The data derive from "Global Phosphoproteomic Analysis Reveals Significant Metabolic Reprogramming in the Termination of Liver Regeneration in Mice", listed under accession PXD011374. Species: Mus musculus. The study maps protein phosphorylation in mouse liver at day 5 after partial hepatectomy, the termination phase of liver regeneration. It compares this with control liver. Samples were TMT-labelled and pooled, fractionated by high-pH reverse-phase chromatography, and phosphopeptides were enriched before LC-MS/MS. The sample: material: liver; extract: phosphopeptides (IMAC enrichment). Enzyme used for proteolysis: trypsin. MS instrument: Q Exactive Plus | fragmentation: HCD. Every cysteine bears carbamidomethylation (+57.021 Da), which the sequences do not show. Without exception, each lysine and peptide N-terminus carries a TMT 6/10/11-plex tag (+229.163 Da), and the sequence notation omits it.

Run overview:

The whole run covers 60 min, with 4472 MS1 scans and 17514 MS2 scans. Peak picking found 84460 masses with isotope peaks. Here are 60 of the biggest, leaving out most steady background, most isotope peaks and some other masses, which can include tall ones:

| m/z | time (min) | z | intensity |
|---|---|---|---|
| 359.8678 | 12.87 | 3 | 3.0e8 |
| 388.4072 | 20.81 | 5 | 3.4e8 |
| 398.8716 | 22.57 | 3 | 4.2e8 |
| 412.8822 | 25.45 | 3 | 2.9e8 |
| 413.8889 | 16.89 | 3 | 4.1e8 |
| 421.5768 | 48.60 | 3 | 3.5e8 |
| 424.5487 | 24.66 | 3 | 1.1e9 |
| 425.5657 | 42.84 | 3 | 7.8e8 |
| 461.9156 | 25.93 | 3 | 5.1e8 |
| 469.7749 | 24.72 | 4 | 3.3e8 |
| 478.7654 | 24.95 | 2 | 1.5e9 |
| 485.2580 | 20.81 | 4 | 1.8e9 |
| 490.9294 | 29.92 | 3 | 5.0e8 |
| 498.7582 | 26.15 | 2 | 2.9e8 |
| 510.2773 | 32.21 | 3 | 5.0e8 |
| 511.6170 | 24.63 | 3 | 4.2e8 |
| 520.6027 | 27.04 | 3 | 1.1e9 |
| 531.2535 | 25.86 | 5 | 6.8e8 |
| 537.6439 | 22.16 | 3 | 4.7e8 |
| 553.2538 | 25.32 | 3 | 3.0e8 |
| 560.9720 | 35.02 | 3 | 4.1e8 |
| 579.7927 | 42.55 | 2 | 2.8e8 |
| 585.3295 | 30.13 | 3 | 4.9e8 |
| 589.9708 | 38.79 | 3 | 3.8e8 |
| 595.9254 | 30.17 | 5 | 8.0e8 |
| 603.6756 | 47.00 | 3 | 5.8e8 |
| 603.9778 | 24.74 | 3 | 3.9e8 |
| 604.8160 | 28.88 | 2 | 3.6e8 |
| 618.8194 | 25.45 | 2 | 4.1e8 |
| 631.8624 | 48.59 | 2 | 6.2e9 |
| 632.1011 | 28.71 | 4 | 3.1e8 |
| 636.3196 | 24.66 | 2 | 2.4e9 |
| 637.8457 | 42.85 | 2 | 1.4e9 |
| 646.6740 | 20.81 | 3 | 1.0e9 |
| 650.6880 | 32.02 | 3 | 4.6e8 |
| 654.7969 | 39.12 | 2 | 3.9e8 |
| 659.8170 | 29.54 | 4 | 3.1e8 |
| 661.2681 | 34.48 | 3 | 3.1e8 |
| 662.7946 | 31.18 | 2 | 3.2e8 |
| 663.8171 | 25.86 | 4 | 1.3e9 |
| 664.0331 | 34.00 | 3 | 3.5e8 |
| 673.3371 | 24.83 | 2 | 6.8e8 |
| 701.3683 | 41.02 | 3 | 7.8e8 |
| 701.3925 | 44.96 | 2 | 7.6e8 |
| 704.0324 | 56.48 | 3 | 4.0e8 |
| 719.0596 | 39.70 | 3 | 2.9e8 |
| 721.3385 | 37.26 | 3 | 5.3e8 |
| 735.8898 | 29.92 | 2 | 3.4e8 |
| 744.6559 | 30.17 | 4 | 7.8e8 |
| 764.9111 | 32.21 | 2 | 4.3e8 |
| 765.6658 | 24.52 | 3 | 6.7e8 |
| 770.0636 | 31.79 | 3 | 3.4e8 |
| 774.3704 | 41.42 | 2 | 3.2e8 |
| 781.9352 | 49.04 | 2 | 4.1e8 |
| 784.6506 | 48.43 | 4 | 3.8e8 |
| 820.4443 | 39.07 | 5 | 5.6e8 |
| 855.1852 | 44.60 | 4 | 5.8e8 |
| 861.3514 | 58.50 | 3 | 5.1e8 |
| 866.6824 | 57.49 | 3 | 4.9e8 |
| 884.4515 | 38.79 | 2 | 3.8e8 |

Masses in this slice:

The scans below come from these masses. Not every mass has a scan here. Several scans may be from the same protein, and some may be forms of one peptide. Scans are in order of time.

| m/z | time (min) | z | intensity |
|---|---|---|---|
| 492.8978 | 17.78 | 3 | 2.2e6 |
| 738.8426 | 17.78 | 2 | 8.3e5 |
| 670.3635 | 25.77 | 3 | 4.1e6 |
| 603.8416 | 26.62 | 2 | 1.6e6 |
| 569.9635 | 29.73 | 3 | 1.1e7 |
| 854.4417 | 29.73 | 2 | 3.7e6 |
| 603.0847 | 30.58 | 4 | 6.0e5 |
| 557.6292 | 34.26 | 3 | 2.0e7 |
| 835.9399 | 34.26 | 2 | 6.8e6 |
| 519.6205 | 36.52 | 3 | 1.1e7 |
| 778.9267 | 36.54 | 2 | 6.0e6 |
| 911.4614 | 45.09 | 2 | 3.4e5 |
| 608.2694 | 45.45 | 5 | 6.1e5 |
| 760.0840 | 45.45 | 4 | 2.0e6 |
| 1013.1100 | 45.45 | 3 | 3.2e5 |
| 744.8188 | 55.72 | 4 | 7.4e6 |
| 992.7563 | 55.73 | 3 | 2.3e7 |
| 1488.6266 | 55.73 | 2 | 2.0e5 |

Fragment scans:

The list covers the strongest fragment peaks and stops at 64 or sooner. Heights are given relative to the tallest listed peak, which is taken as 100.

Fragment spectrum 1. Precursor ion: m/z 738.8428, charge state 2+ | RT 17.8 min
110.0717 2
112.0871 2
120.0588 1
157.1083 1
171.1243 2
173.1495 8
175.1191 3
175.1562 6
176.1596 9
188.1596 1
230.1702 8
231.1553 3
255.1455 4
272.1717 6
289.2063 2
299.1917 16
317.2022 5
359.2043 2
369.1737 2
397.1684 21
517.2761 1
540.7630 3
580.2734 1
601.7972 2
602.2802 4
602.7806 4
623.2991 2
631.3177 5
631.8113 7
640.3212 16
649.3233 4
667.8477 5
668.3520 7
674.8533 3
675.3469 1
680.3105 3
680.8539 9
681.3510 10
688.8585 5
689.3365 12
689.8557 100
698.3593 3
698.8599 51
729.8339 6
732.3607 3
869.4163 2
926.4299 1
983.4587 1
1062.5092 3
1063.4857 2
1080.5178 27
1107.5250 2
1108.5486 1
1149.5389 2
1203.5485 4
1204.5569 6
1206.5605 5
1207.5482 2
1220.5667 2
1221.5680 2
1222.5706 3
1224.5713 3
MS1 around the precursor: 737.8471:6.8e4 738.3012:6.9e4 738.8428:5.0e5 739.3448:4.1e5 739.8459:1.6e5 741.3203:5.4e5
Fragment matches: 175.1191 (y1 +R); 272.1717 (y2 +P); 359.2043 (y3 +S); 517.2761 (y5 +SA); 631.3177 (y6 +N); 732.3607 (y7 +T); 869.4163 (y8 +H); 926.4299 (y9 +G); 983.4587 (y10 +G); 1080.5178 (y11 +P); 540.7630 (y11++); 397.1684 (b1 +S(ph)); 157.1083 (y1-H2O); 255.1455 (y2-NH3); 1062.5092 (y11-H2O); 1063.4857 (y11-NH3); 1107.5250 (b10-H3PO4); 369.1737 (a1); 689.8557 (precursor-H3PO4++); 729.8339 (precursor-H2O++); 110.0717 (imm H); 112.0871 (imm R-NH3); 230.1702 (tag ion)
Possible sequences:
* S(ph)PGGHTNSASPR | 99%
From: Tensin-2 (Tns2, Q8CGB6)

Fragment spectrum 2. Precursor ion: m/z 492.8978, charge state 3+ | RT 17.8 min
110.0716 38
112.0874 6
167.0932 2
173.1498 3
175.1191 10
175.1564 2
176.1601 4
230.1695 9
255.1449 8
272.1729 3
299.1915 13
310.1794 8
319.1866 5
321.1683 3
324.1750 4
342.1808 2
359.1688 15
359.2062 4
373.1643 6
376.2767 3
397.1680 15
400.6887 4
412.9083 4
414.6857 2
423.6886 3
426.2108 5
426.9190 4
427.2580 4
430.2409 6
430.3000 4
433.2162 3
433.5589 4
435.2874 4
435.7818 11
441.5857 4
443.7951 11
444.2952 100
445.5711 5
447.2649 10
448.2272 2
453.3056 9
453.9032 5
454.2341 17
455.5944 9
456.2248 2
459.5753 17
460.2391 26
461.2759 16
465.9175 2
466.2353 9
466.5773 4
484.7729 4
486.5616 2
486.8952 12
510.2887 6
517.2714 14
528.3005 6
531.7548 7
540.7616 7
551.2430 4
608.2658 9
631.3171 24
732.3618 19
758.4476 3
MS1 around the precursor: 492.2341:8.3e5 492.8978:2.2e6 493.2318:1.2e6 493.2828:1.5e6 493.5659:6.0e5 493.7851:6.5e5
The same neutral mass as scan 1, at another charge and at about the same time. Recurring here: scan 1's b1, y1, y2, y3, y5, y6, y7 and y11++.
Fragment matches: 175.1191 (y1 +R); 272.1729 (y2 +P); 359.2062 (y3 +S); 430.2409 (y4 +A); 517.2714 (y5 +S); 631.3171 (y6 +N); 732.3618 (y7 +T); 540.7616 (y11++); 397.1680 (b1 +S(ph)); 551.2430 (b3 +PG); 608.2658 (b4 +G); 373.1643 (b5++ +H); 423.6886 (b6++ +T); 255.1449 (y2-NH3); 342.1808 (y3-NH3); 426.2108 (y8-H2O++); 531.7548 (y11-H2O++); 510.2887 (b4-H3PO4); 324.1750 (b5-H3PO4++); 414.6857 (b6-H2O++); 460.2391 (precursor-H3PO4+++); 486.8952 (precursor-H2O+++); 110.0716 (imm H); 112.0874 (imm R-NH3); 230.1695 (tag ion)
Possible sequences:
* S(ph)PGGHTNSASPR | 99%
From: Tensin-2 (Tns2, Q8CGB6)

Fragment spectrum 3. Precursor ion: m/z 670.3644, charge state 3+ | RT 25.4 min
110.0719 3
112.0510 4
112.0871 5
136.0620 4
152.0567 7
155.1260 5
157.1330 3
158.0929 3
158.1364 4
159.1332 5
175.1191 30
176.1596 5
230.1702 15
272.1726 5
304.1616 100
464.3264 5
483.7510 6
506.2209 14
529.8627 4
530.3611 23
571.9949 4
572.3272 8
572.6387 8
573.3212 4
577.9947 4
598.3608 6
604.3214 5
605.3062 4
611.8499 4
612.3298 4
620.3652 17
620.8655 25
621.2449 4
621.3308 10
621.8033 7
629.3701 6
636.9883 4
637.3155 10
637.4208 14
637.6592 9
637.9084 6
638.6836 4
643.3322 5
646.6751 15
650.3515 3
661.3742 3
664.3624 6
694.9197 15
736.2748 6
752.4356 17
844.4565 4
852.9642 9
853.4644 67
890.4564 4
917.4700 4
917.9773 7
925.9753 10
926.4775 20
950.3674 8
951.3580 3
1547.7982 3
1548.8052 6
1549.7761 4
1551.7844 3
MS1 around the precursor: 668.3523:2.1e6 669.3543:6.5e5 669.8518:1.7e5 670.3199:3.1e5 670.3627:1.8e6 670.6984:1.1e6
Fragment matches: 175.1191 (y1 +R); 304.1616 (y2 +E); 506.2209 (y4 +SD); 621.2449 (y5 +D); 736.2748 (y6 +D); 950.3674 (y8 +VD); 530.3611 (b3++ +KKD); 694.9197 (b6++ +VDD); 752.4356 (b7++ +D); 853.4644 (b9++ +SD); 917.9773 (b10++ +E); 158.0929 (y1-NH3); 844.4565 (b9-H2O++); 664.3624 (precursor-H2O+++); 112.0871 (imm R-NH3); 230.1702 (tag ion)
Possible sequences:
* KKDVDDDSDER | 99%
From: ATP-binding cassette sub-family F member 1 (Abcf1, Q6P542)

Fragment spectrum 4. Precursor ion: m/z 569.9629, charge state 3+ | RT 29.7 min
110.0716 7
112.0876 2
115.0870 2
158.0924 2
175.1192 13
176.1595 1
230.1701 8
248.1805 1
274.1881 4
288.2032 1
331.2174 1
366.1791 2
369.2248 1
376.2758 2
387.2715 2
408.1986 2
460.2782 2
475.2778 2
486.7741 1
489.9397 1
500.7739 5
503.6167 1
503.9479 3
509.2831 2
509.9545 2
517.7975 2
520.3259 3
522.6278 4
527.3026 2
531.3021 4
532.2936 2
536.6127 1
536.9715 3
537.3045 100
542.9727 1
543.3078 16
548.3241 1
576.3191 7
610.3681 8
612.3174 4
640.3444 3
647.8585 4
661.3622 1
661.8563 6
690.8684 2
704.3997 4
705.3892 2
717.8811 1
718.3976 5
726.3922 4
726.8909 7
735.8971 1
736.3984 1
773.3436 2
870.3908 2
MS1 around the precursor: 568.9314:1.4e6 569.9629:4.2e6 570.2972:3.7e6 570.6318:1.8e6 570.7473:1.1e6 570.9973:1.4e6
Fragment matches: 175.1192 (y1 +R); 288.2032 (y2 +I); 387.2715 (y3 +V); 331.2174 (b1 +T); 576.3191 (b4 +SGT); 500.7739 (b8++); 158.0924 (y1-NH3); 610.3681 (y6-H3PO4); 517.7975 (y10-H3PO4++); 640.3444 (y13-H3PO4++); 612.3174 (b11-H3PO4++); 661.8563 (b12-H3PO4++); 718.3976 (b13-H3PO4++); 548.3241 (a4); 537.3045 (precursor-H3PO4+++); 112.0876 (imm R-NH3); 230.1701 (tag ion)
Possible sequences:
* TSGTPGNRPGS(ph)VIR | 99%
From: C-Jun-amino-terminal kinase-interacting protein 4 (Spag9, Q58A65)

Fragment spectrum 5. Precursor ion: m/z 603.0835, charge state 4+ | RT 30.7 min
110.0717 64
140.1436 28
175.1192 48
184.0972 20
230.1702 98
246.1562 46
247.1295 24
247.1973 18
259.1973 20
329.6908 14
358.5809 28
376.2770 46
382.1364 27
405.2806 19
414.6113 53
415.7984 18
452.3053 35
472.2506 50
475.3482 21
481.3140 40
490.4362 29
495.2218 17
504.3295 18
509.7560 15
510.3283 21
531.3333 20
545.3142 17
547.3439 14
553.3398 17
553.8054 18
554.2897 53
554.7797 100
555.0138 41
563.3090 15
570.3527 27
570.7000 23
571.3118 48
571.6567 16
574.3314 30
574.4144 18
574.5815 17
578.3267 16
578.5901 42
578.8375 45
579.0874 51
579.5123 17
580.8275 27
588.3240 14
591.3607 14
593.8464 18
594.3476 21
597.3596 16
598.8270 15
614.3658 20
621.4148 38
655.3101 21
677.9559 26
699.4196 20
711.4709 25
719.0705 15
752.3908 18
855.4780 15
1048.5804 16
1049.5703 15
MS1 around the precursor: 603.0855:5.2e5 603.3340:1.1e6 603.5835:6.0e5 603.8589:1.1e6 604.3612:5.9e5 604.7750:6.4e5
Fragment matches: 175.1192 (y1 +R); 246.1562 (y2 +A); 472.2506 (y4 +PE); 358.5809 (b3+++ +KKE); 621.4148 (b5++ +PA); 414.6113 (b5+++); 677.9559 (b6++ +I); 452.3053 (b6+++); 481.3140 (b7+++ +S); 510.3283 (b8+++ +S); 655.3101 (y6-H3PO4); 578.5901 (precursor-H3PO4++++); 598.8270 (precursor-NH3++++); 230.1702 (tag ion); 578.8375 (precursor-H3PO4++++ iso1); 579.0874 (precursor-H3PO4++++ iso2)
Possible sequences:
* KKEPAISSQNS(ph)PEAR | 95%
From: Transcription elongation factor A protein 1 (Tcea1, P10711)

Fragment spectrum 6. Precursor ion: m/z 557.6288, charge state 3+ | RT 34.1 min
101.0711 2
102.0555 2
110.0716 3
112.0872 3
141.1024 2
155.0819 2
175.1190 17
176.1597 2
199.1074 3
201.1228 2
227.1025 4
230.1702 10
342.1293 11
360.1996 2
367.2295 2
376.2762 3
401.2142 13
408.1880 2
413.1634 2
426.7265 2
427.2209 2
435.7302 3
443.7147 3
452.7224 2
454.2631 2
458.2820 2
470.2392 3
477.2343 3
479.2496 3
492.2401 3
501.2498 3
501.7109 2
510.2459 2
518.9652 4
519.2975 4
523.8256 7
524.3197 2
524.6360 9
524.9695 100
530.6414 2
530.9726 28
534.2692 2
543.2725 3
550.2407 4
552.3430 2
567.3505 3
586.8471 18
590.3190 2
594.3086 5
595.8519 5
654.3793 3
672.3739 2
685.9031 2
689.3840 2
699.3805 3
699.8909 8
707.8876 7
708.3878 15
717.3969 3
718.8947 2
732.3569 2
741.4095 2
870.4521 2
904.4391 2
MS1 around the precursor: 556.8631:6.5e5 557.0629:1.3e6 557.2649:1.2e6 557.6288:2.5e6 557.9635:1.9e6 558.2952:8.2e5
Fragment matches: 175.1190 (y1 +R); 401.2142 (y3 +PE); 477.2343 (b2 +SC); 590.3190 (b3 +L); 689.3840 (b4 +V); 523.8256 (b5++ +K); 552.3430 (b6++ +G); 470.2392 (y4-H3PO4); 586.8471 (b7-H3PO4++); 699.8909 (b9-H3PO4++); 524.9695 (precursor-H3PO4+++); 199.1074 (internal PE-CO); 227.1025 (internal PE); 102.0555 (imm E); 112.0872 (imm R-NH3); 230.1702 (tag ion)
Possible sequences:
* SCLVKGS(ph)PER | 99%
From: Phostensin (Ppp1r18, Q8BQ30)

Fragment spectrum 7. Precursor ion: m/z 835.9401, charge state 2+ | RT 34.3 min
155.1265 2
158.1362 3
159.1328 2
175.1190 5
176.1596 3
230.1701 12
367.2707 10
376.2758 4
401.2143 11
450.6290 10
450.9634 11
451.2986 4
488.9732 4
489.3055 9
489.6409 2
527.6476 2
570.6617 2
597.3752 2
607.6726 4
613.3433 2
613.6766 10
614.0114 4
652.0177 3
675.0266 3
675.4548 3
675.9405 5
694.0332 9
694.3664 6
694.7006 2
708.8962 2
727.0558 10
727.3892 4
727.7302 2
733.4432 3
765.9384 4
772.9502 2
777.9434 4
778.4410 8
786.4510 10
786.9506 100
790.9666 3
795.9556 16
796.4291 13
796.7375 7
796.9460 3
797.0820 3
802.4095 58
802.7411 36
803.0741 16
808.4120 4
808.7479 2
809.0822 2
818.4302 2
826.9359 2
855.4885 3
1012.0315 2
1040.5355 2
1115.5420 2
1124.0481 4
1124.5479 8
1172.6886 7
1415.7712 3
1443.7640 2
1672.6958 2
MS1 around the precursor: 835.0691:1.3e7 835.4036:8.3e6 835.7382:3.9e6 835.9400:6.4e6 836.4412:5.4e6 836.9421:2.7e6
Fragment matches: 175.1190 (y1 +R); 401.2143 (y3 +PE); 1172.6886 (b7-H3PO4); 786.9506 (precursor-H3PO4++); 826.9359 (precursor-H2O++); 230.1701 (tag ion)
Possible sequences:
* S(ph)CLVKGSPER | 35%
* SCLVKGS(ph)PER | 25%
From: Phostensin (Ppp1r18, Q8BQ30), if the peptide is right

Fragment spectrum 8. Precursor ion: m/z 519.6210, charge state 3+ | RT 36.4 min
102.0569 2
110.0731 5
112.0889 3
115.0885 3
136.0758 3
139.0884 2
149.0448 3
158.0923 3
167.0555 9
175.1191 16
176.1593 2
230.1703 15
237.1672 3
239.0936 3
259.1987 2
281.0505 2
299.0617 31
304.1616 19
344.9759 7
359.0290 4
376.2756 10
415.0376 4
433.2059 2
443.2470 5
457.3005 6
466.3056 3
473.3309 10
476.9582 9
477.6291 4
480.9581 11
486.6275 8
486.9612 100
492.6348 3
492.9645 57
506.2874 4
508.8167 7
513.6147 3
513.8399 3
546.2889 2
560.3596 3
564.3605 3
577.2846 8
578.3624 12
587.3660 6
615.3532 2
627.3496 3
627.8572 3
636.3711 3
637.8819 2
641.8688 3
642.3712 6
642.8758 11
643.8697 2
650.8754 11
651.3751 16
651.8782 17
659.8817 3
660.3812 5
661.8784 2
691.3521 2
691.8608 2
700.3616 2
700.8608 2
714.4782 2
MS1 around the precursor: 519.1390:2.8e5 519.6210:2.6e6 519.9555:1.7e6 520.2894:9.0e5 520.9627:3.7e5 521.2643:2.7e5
Fragment matches: 175.1191 (y1 +R); 304.1616 (y2 +E); 433.2059 (y3 +E); 546.2889 (y4 +I); 508.8167 (y6++ +LK); 506.2874 (b5++); 627.3496 (b7++ +IE); 158.0923 (y1-NH3); 443.2470 (b3-H3PO4); 457.3005 (b5-H3PO4++); 513.8399 (b6-H3PO4++); 578.3624 (b7-H3PO4++); 642.8758 (b8-H3PO4++); 259.1987 (a1); 486.9612 (precursor-H3PO4+++); 513.6147 (precursor-H2O+++); 230.1703 (tag ion); 627.8572 (b7++ iso1)
Possible sequences:
* GSS(ph)LKIEER | 55%
* GS(ph)SLKIEER | 40%
From: Caldesmon 1 (Cald1, D3Z6I7)

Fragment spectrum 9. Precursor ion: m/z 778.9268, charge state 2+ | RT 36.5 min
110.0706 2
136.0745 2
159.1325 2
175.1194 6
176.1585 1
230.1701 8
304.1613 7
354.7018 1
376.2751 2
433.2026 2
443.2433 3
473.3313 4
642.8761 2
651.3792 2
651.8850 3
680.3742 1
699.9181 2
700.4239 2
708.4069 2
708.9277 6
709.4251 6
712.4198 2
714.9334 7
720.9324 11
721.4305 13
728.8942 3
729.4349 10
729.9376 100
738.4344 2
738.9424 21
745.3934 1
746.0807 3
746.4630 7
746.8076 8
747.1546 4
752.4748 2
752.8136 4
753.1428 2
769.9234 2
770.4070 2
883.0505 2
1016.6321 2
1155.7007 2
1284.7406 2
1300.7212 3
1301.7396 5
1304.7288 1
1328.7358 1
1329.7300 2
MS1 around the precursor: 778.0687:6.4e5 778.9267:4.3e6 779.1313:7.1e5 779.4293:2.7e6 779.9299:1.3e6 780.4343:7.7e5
Fragment matches: 175.1194 (y1 +R); 304.1613 (y2 +E); 433.2026 (y3 +E); 1016.6321 (y6 +LKI); 443.2433 (b3-H3PO4); 1155.7007 (b7-H3PO4); 1284.7406 (b8-H3PO4); 642.8761 (b8-H3PO4++); 729.9376 (precursor-H3PO4++); 769.9234 (precursor-H2O++); 770.4070 (precursor-NH3++); 729.4349 (internal KIEE); 230.1701 (tag ion)
Possible sequences:
* GSS(ph)LKIEER | 55%
* GS(ph)SLKIEER | 45%
From: Caldesmon 1 (Cald1, D3Z6I7)

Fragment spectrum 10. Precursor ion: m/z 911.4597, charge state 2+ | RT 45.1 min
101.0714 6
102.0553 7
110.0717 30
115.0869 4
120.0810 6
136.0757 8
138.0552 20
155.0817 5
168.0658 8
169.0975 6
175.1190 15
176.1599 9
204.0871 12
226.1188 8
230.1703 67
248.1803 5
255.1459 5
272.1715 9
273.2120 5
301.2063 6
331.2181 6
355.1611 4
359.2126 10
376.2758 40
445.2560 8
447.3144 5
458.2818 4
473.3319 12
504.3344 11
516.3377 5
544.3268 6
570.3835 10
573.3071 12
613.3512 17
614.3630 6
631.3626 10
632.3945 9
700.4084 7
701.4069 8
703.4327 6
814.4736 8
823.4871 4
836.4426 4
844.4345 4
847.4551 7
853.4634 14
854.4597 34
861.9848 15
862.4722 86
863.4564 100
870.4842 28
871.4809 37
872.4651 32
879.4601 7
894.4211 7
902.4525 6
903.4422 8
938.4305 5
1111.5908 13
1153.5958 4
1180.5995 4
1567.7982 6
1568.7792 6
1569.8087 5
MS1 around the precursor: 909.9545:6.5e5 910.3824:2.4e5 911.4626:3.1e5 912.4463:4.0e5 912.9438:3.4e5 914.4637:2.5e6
Fragment matches: 175.1190 (y1 +R); 272.1715 (y2 +P); 870.4842 (y7); 1111.5908 (y10 +PGS); 301.2063 (b1 +A); 445.2560 (b3 +GS); 544.3268 (b4 +V); 255.1459 (y2-NH3); 853.4634 (y7-NH3); 1180.5995 (y11-H3PO4); 613.3512 (b5-H3PO4); 854.4597 (b8-H3PO4); 273.2120 (a1); 516.3377 (a4); 862.4722 (precursor-H3PO4++); 902.4525 (precursor-H2O++); 101.0714 (imm Q); 136.0757 (imm Y); 230.1703 (tag ion)
Possible sequences:
* AGSVS(ph)PGSPPYLQPR | 85%
* AGSVSPGS(ph)PPYLQPR | 10%
From: Tensin-2 (Tns2, Q8CGB6)

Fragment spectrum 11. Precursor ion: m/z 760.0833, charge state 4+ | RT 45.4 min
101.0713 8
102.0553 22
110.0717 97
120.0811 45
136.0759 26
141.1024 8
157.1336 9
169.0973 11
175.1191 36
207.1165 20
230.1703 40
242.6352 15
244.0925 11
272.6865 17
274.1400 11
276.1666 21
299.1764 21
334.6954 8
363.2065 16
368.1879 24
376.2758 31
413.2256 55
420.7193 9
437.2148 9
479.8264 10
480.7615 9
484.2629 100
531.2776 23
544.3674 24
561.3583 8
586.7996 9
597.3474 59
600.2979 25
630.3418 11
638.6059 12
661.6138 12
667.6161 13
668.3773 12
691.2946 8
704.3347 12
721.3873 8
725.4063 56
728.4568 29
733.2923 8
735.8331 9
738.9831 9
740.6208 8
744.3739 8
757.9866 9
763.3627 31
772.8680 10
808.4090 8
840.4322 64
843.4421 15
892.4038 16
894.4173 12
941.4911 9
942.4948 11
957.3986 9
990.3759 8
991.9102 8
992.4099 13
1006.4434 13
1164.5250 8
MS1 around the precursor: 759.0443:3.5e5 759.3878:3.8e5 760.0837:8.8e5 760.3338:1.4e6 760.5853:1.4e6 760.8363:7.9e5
Fragment matches: 175.1191 (y1 +R); 276.1666 (y2 +T); 413.2256 (y3 +H); 207.1165 (y3++); 484.2629 (y4 +A); 242.6352 (y4++); 597.3474 (y5 +L); 299.1764 (y5++); 334.6954 (y6++ +A); 725.4063 (y7 +G); 363.2065 (y7++); 840.4322 (y8 +D); 420.7193 (y8++); 704.3347 (y13++); 772.8680 (y14++ +H); 531.2776 (b2 +WD); 990.3759 (b5 +S(ph)YE); 733.2923 (b15+++); 600.2979 (b3-H3PO4); 763.3627 (b4-H3PO4); 892.4038 (b5-H3PO4); 1006.4434 (b6-H3PO4); 957.3986 (b13-H3PO4++); 244.0925 (internal EN); 101.0713 (imm Q); 102.0553 (imm E); 110.0717 (imm H); 120.0811 (imm F); 136.0759 (imm Y); 230.1703 (tag ion)
Possible sequences:
* WDS(ph)YENFNQHHEDSVDGALAHTR | 99%
From: Tensin-2 (Tns2, Q8CGB6)

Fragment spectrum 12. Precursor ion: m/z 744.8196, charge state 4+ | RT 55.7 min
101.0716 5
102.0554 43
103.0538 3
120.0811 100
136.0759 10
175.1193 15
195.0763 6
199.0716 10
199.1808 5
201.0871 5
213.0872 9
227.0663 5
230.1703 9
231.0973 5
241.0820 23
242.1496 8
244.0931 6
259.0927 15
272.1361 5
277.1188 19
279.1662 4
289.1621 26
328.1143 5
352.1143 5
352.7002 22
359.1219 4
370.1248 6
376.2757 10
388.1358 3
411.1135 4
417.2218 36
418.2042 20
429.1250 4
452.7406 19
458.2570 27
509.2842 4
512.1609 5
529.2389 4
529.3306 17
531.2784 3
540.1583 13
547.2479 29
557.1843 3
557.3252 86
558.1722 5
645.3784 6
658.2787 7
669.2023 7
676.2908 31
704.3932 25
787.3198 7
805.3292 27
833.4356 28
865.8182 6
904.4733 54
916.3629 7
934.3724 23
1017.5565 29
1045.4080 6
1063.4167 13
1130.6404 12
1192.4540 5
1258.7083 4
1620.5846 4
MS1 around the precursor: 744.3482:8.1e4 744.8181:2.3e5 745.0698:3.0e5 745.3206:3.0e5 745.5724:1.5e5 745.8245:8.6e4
Fragment matches: 175.1193 (y1 +R); 289.1621 (y2 +N); 418.2042 (y3 +E); 547.2479 (y4 +E); 676.2908 (y5 +E); 805.3292 (y6 +E); 934.3724 (y7 +E); 1063.4167 (y8 +E); 1192.4540 (y9 +E); 458.2570 (b3 +GGN); 557.3252 (b4 +V); 704.3932 (b5 +F); 833.4356 (b6 +E); 904.4733 (b7 +A); 1017.5565 (b8 +L); 1130.6404 (b9 +I); 1258.7083 (b10 +Q); 272.1361 (y2-NH3); 529.2389 (y4-H2O); 658.2787 (y5-H2O); 787.3198 (y6-H2O); 916.3629 (y7-H2O); 1045.4080 (y8-H2O); 1620.5846 (y13-H3PO4); 529.3306 (a4); 201.0871 (internal EA); 231.0973 (internal EE-CO); 241.0820 (internal EE-H2O); 242.1496 (internal IQ); 244.0931 (internal QD); 259.0927 (internal EE); 277.1188 (internal FE); 359.1219 (internal QDD); 370.1248 (internal EEE-H2O); 388.1358 (internal EEE); 101.0716 (imm Q); 102.0554 (imm E); 120.0811 (imm F); 230.1703 (tag ion)
Possible sequences:
* GGNVFEALIQDDS(ph)EEEEEEEENR | 99%
From: ATP-binding cassette sub-family F member 1 (Abcf1, Q6P542)

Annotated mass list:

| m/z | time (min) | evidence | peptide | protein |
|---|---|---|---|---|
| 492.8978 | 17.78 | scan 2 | S(ph)PGGHTNSASPR | Tns2 |
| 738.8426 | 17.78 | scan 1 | S(ph)PGGHTNSASPR | Tns2 |
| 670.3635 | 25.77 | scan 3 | KKDVDDDSDER | Abcf1 |
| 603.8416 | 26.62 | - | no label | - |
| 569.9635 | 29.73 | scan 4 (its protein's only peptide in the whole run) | TSGTPGNRPGS(ph)VIR | Spag9 (rests on one peptide) |
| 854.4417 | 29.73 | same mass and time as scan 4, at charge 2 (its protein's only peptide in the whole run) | TSGTPGNRPGS(ph)VIR | Spag9 (rests on one peptide) |
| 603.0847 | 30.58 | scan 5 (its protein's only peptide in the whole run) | KKEPAISSQNS(ph)PEAR | Tcea1 (rests on one peptide) |
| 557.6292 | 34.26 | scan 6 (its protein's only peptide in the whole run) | SCLVKGS(ph)PER | Ppp1r18 (rests on one peptide) |
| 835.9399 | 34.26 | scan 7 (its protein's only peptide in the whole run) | S(ph)CLVKGSPER (only a guess) | Ppp1r18, if the peptide is right (rests on one peptide) |
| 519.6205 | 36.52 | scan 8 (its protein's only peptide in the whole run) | GSS(ph)LKIEER (site uncertain) | Cald1 (rests on one peptide) |
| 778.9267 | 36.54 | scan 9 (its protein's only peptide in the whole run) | GSS(ph)LKIEER (site uncertain) | Cald1 (rests on one peptide) |
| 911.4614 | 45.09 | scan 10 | AGSVS(ph)PGSPPYLQPR (site uncertain) | Tns2 |
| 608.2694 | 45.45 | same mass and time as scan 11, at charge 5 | WDS(ph)YENFNQHHEDSVDGALAHTR | Tns2 |
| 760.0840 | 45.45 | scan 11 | WDS(ph)YENFNQHHEDSVDGALAHTR | Tns2 |
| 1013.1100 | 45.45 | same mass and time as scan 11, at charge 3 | WDS(ph)YENFNQHHEDSVDGALAHTR | Tns2 |
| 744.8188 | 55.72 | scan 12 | GGNVFEALIQDDS(ph)EEEEEEEENR | Abcf1 |
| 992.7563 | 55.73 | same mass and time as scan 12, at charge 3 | GGNVFEALIQDDS(ph)EEEEEEEENR | Abcf1 |
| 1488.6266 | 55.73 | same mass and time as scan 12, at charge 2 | GGNVFEALIQDDS(ph)EEEEEEEENR | Abcf1 |

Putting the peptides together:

- Scans 1, 2, 10 and 11: 3 peptides of Tensin-2 (Tns2, Q8CGB6). These scans cover residues 453-475, 828-842 and 991-1002 of its 1400 residues.
- Scans 3 and 12: 2 peptides of ATP-binding cassette sub-family F member 1 (Abcf1, Q6P542). These scans cover residues 83-93 and 126-148 of its 837 residues.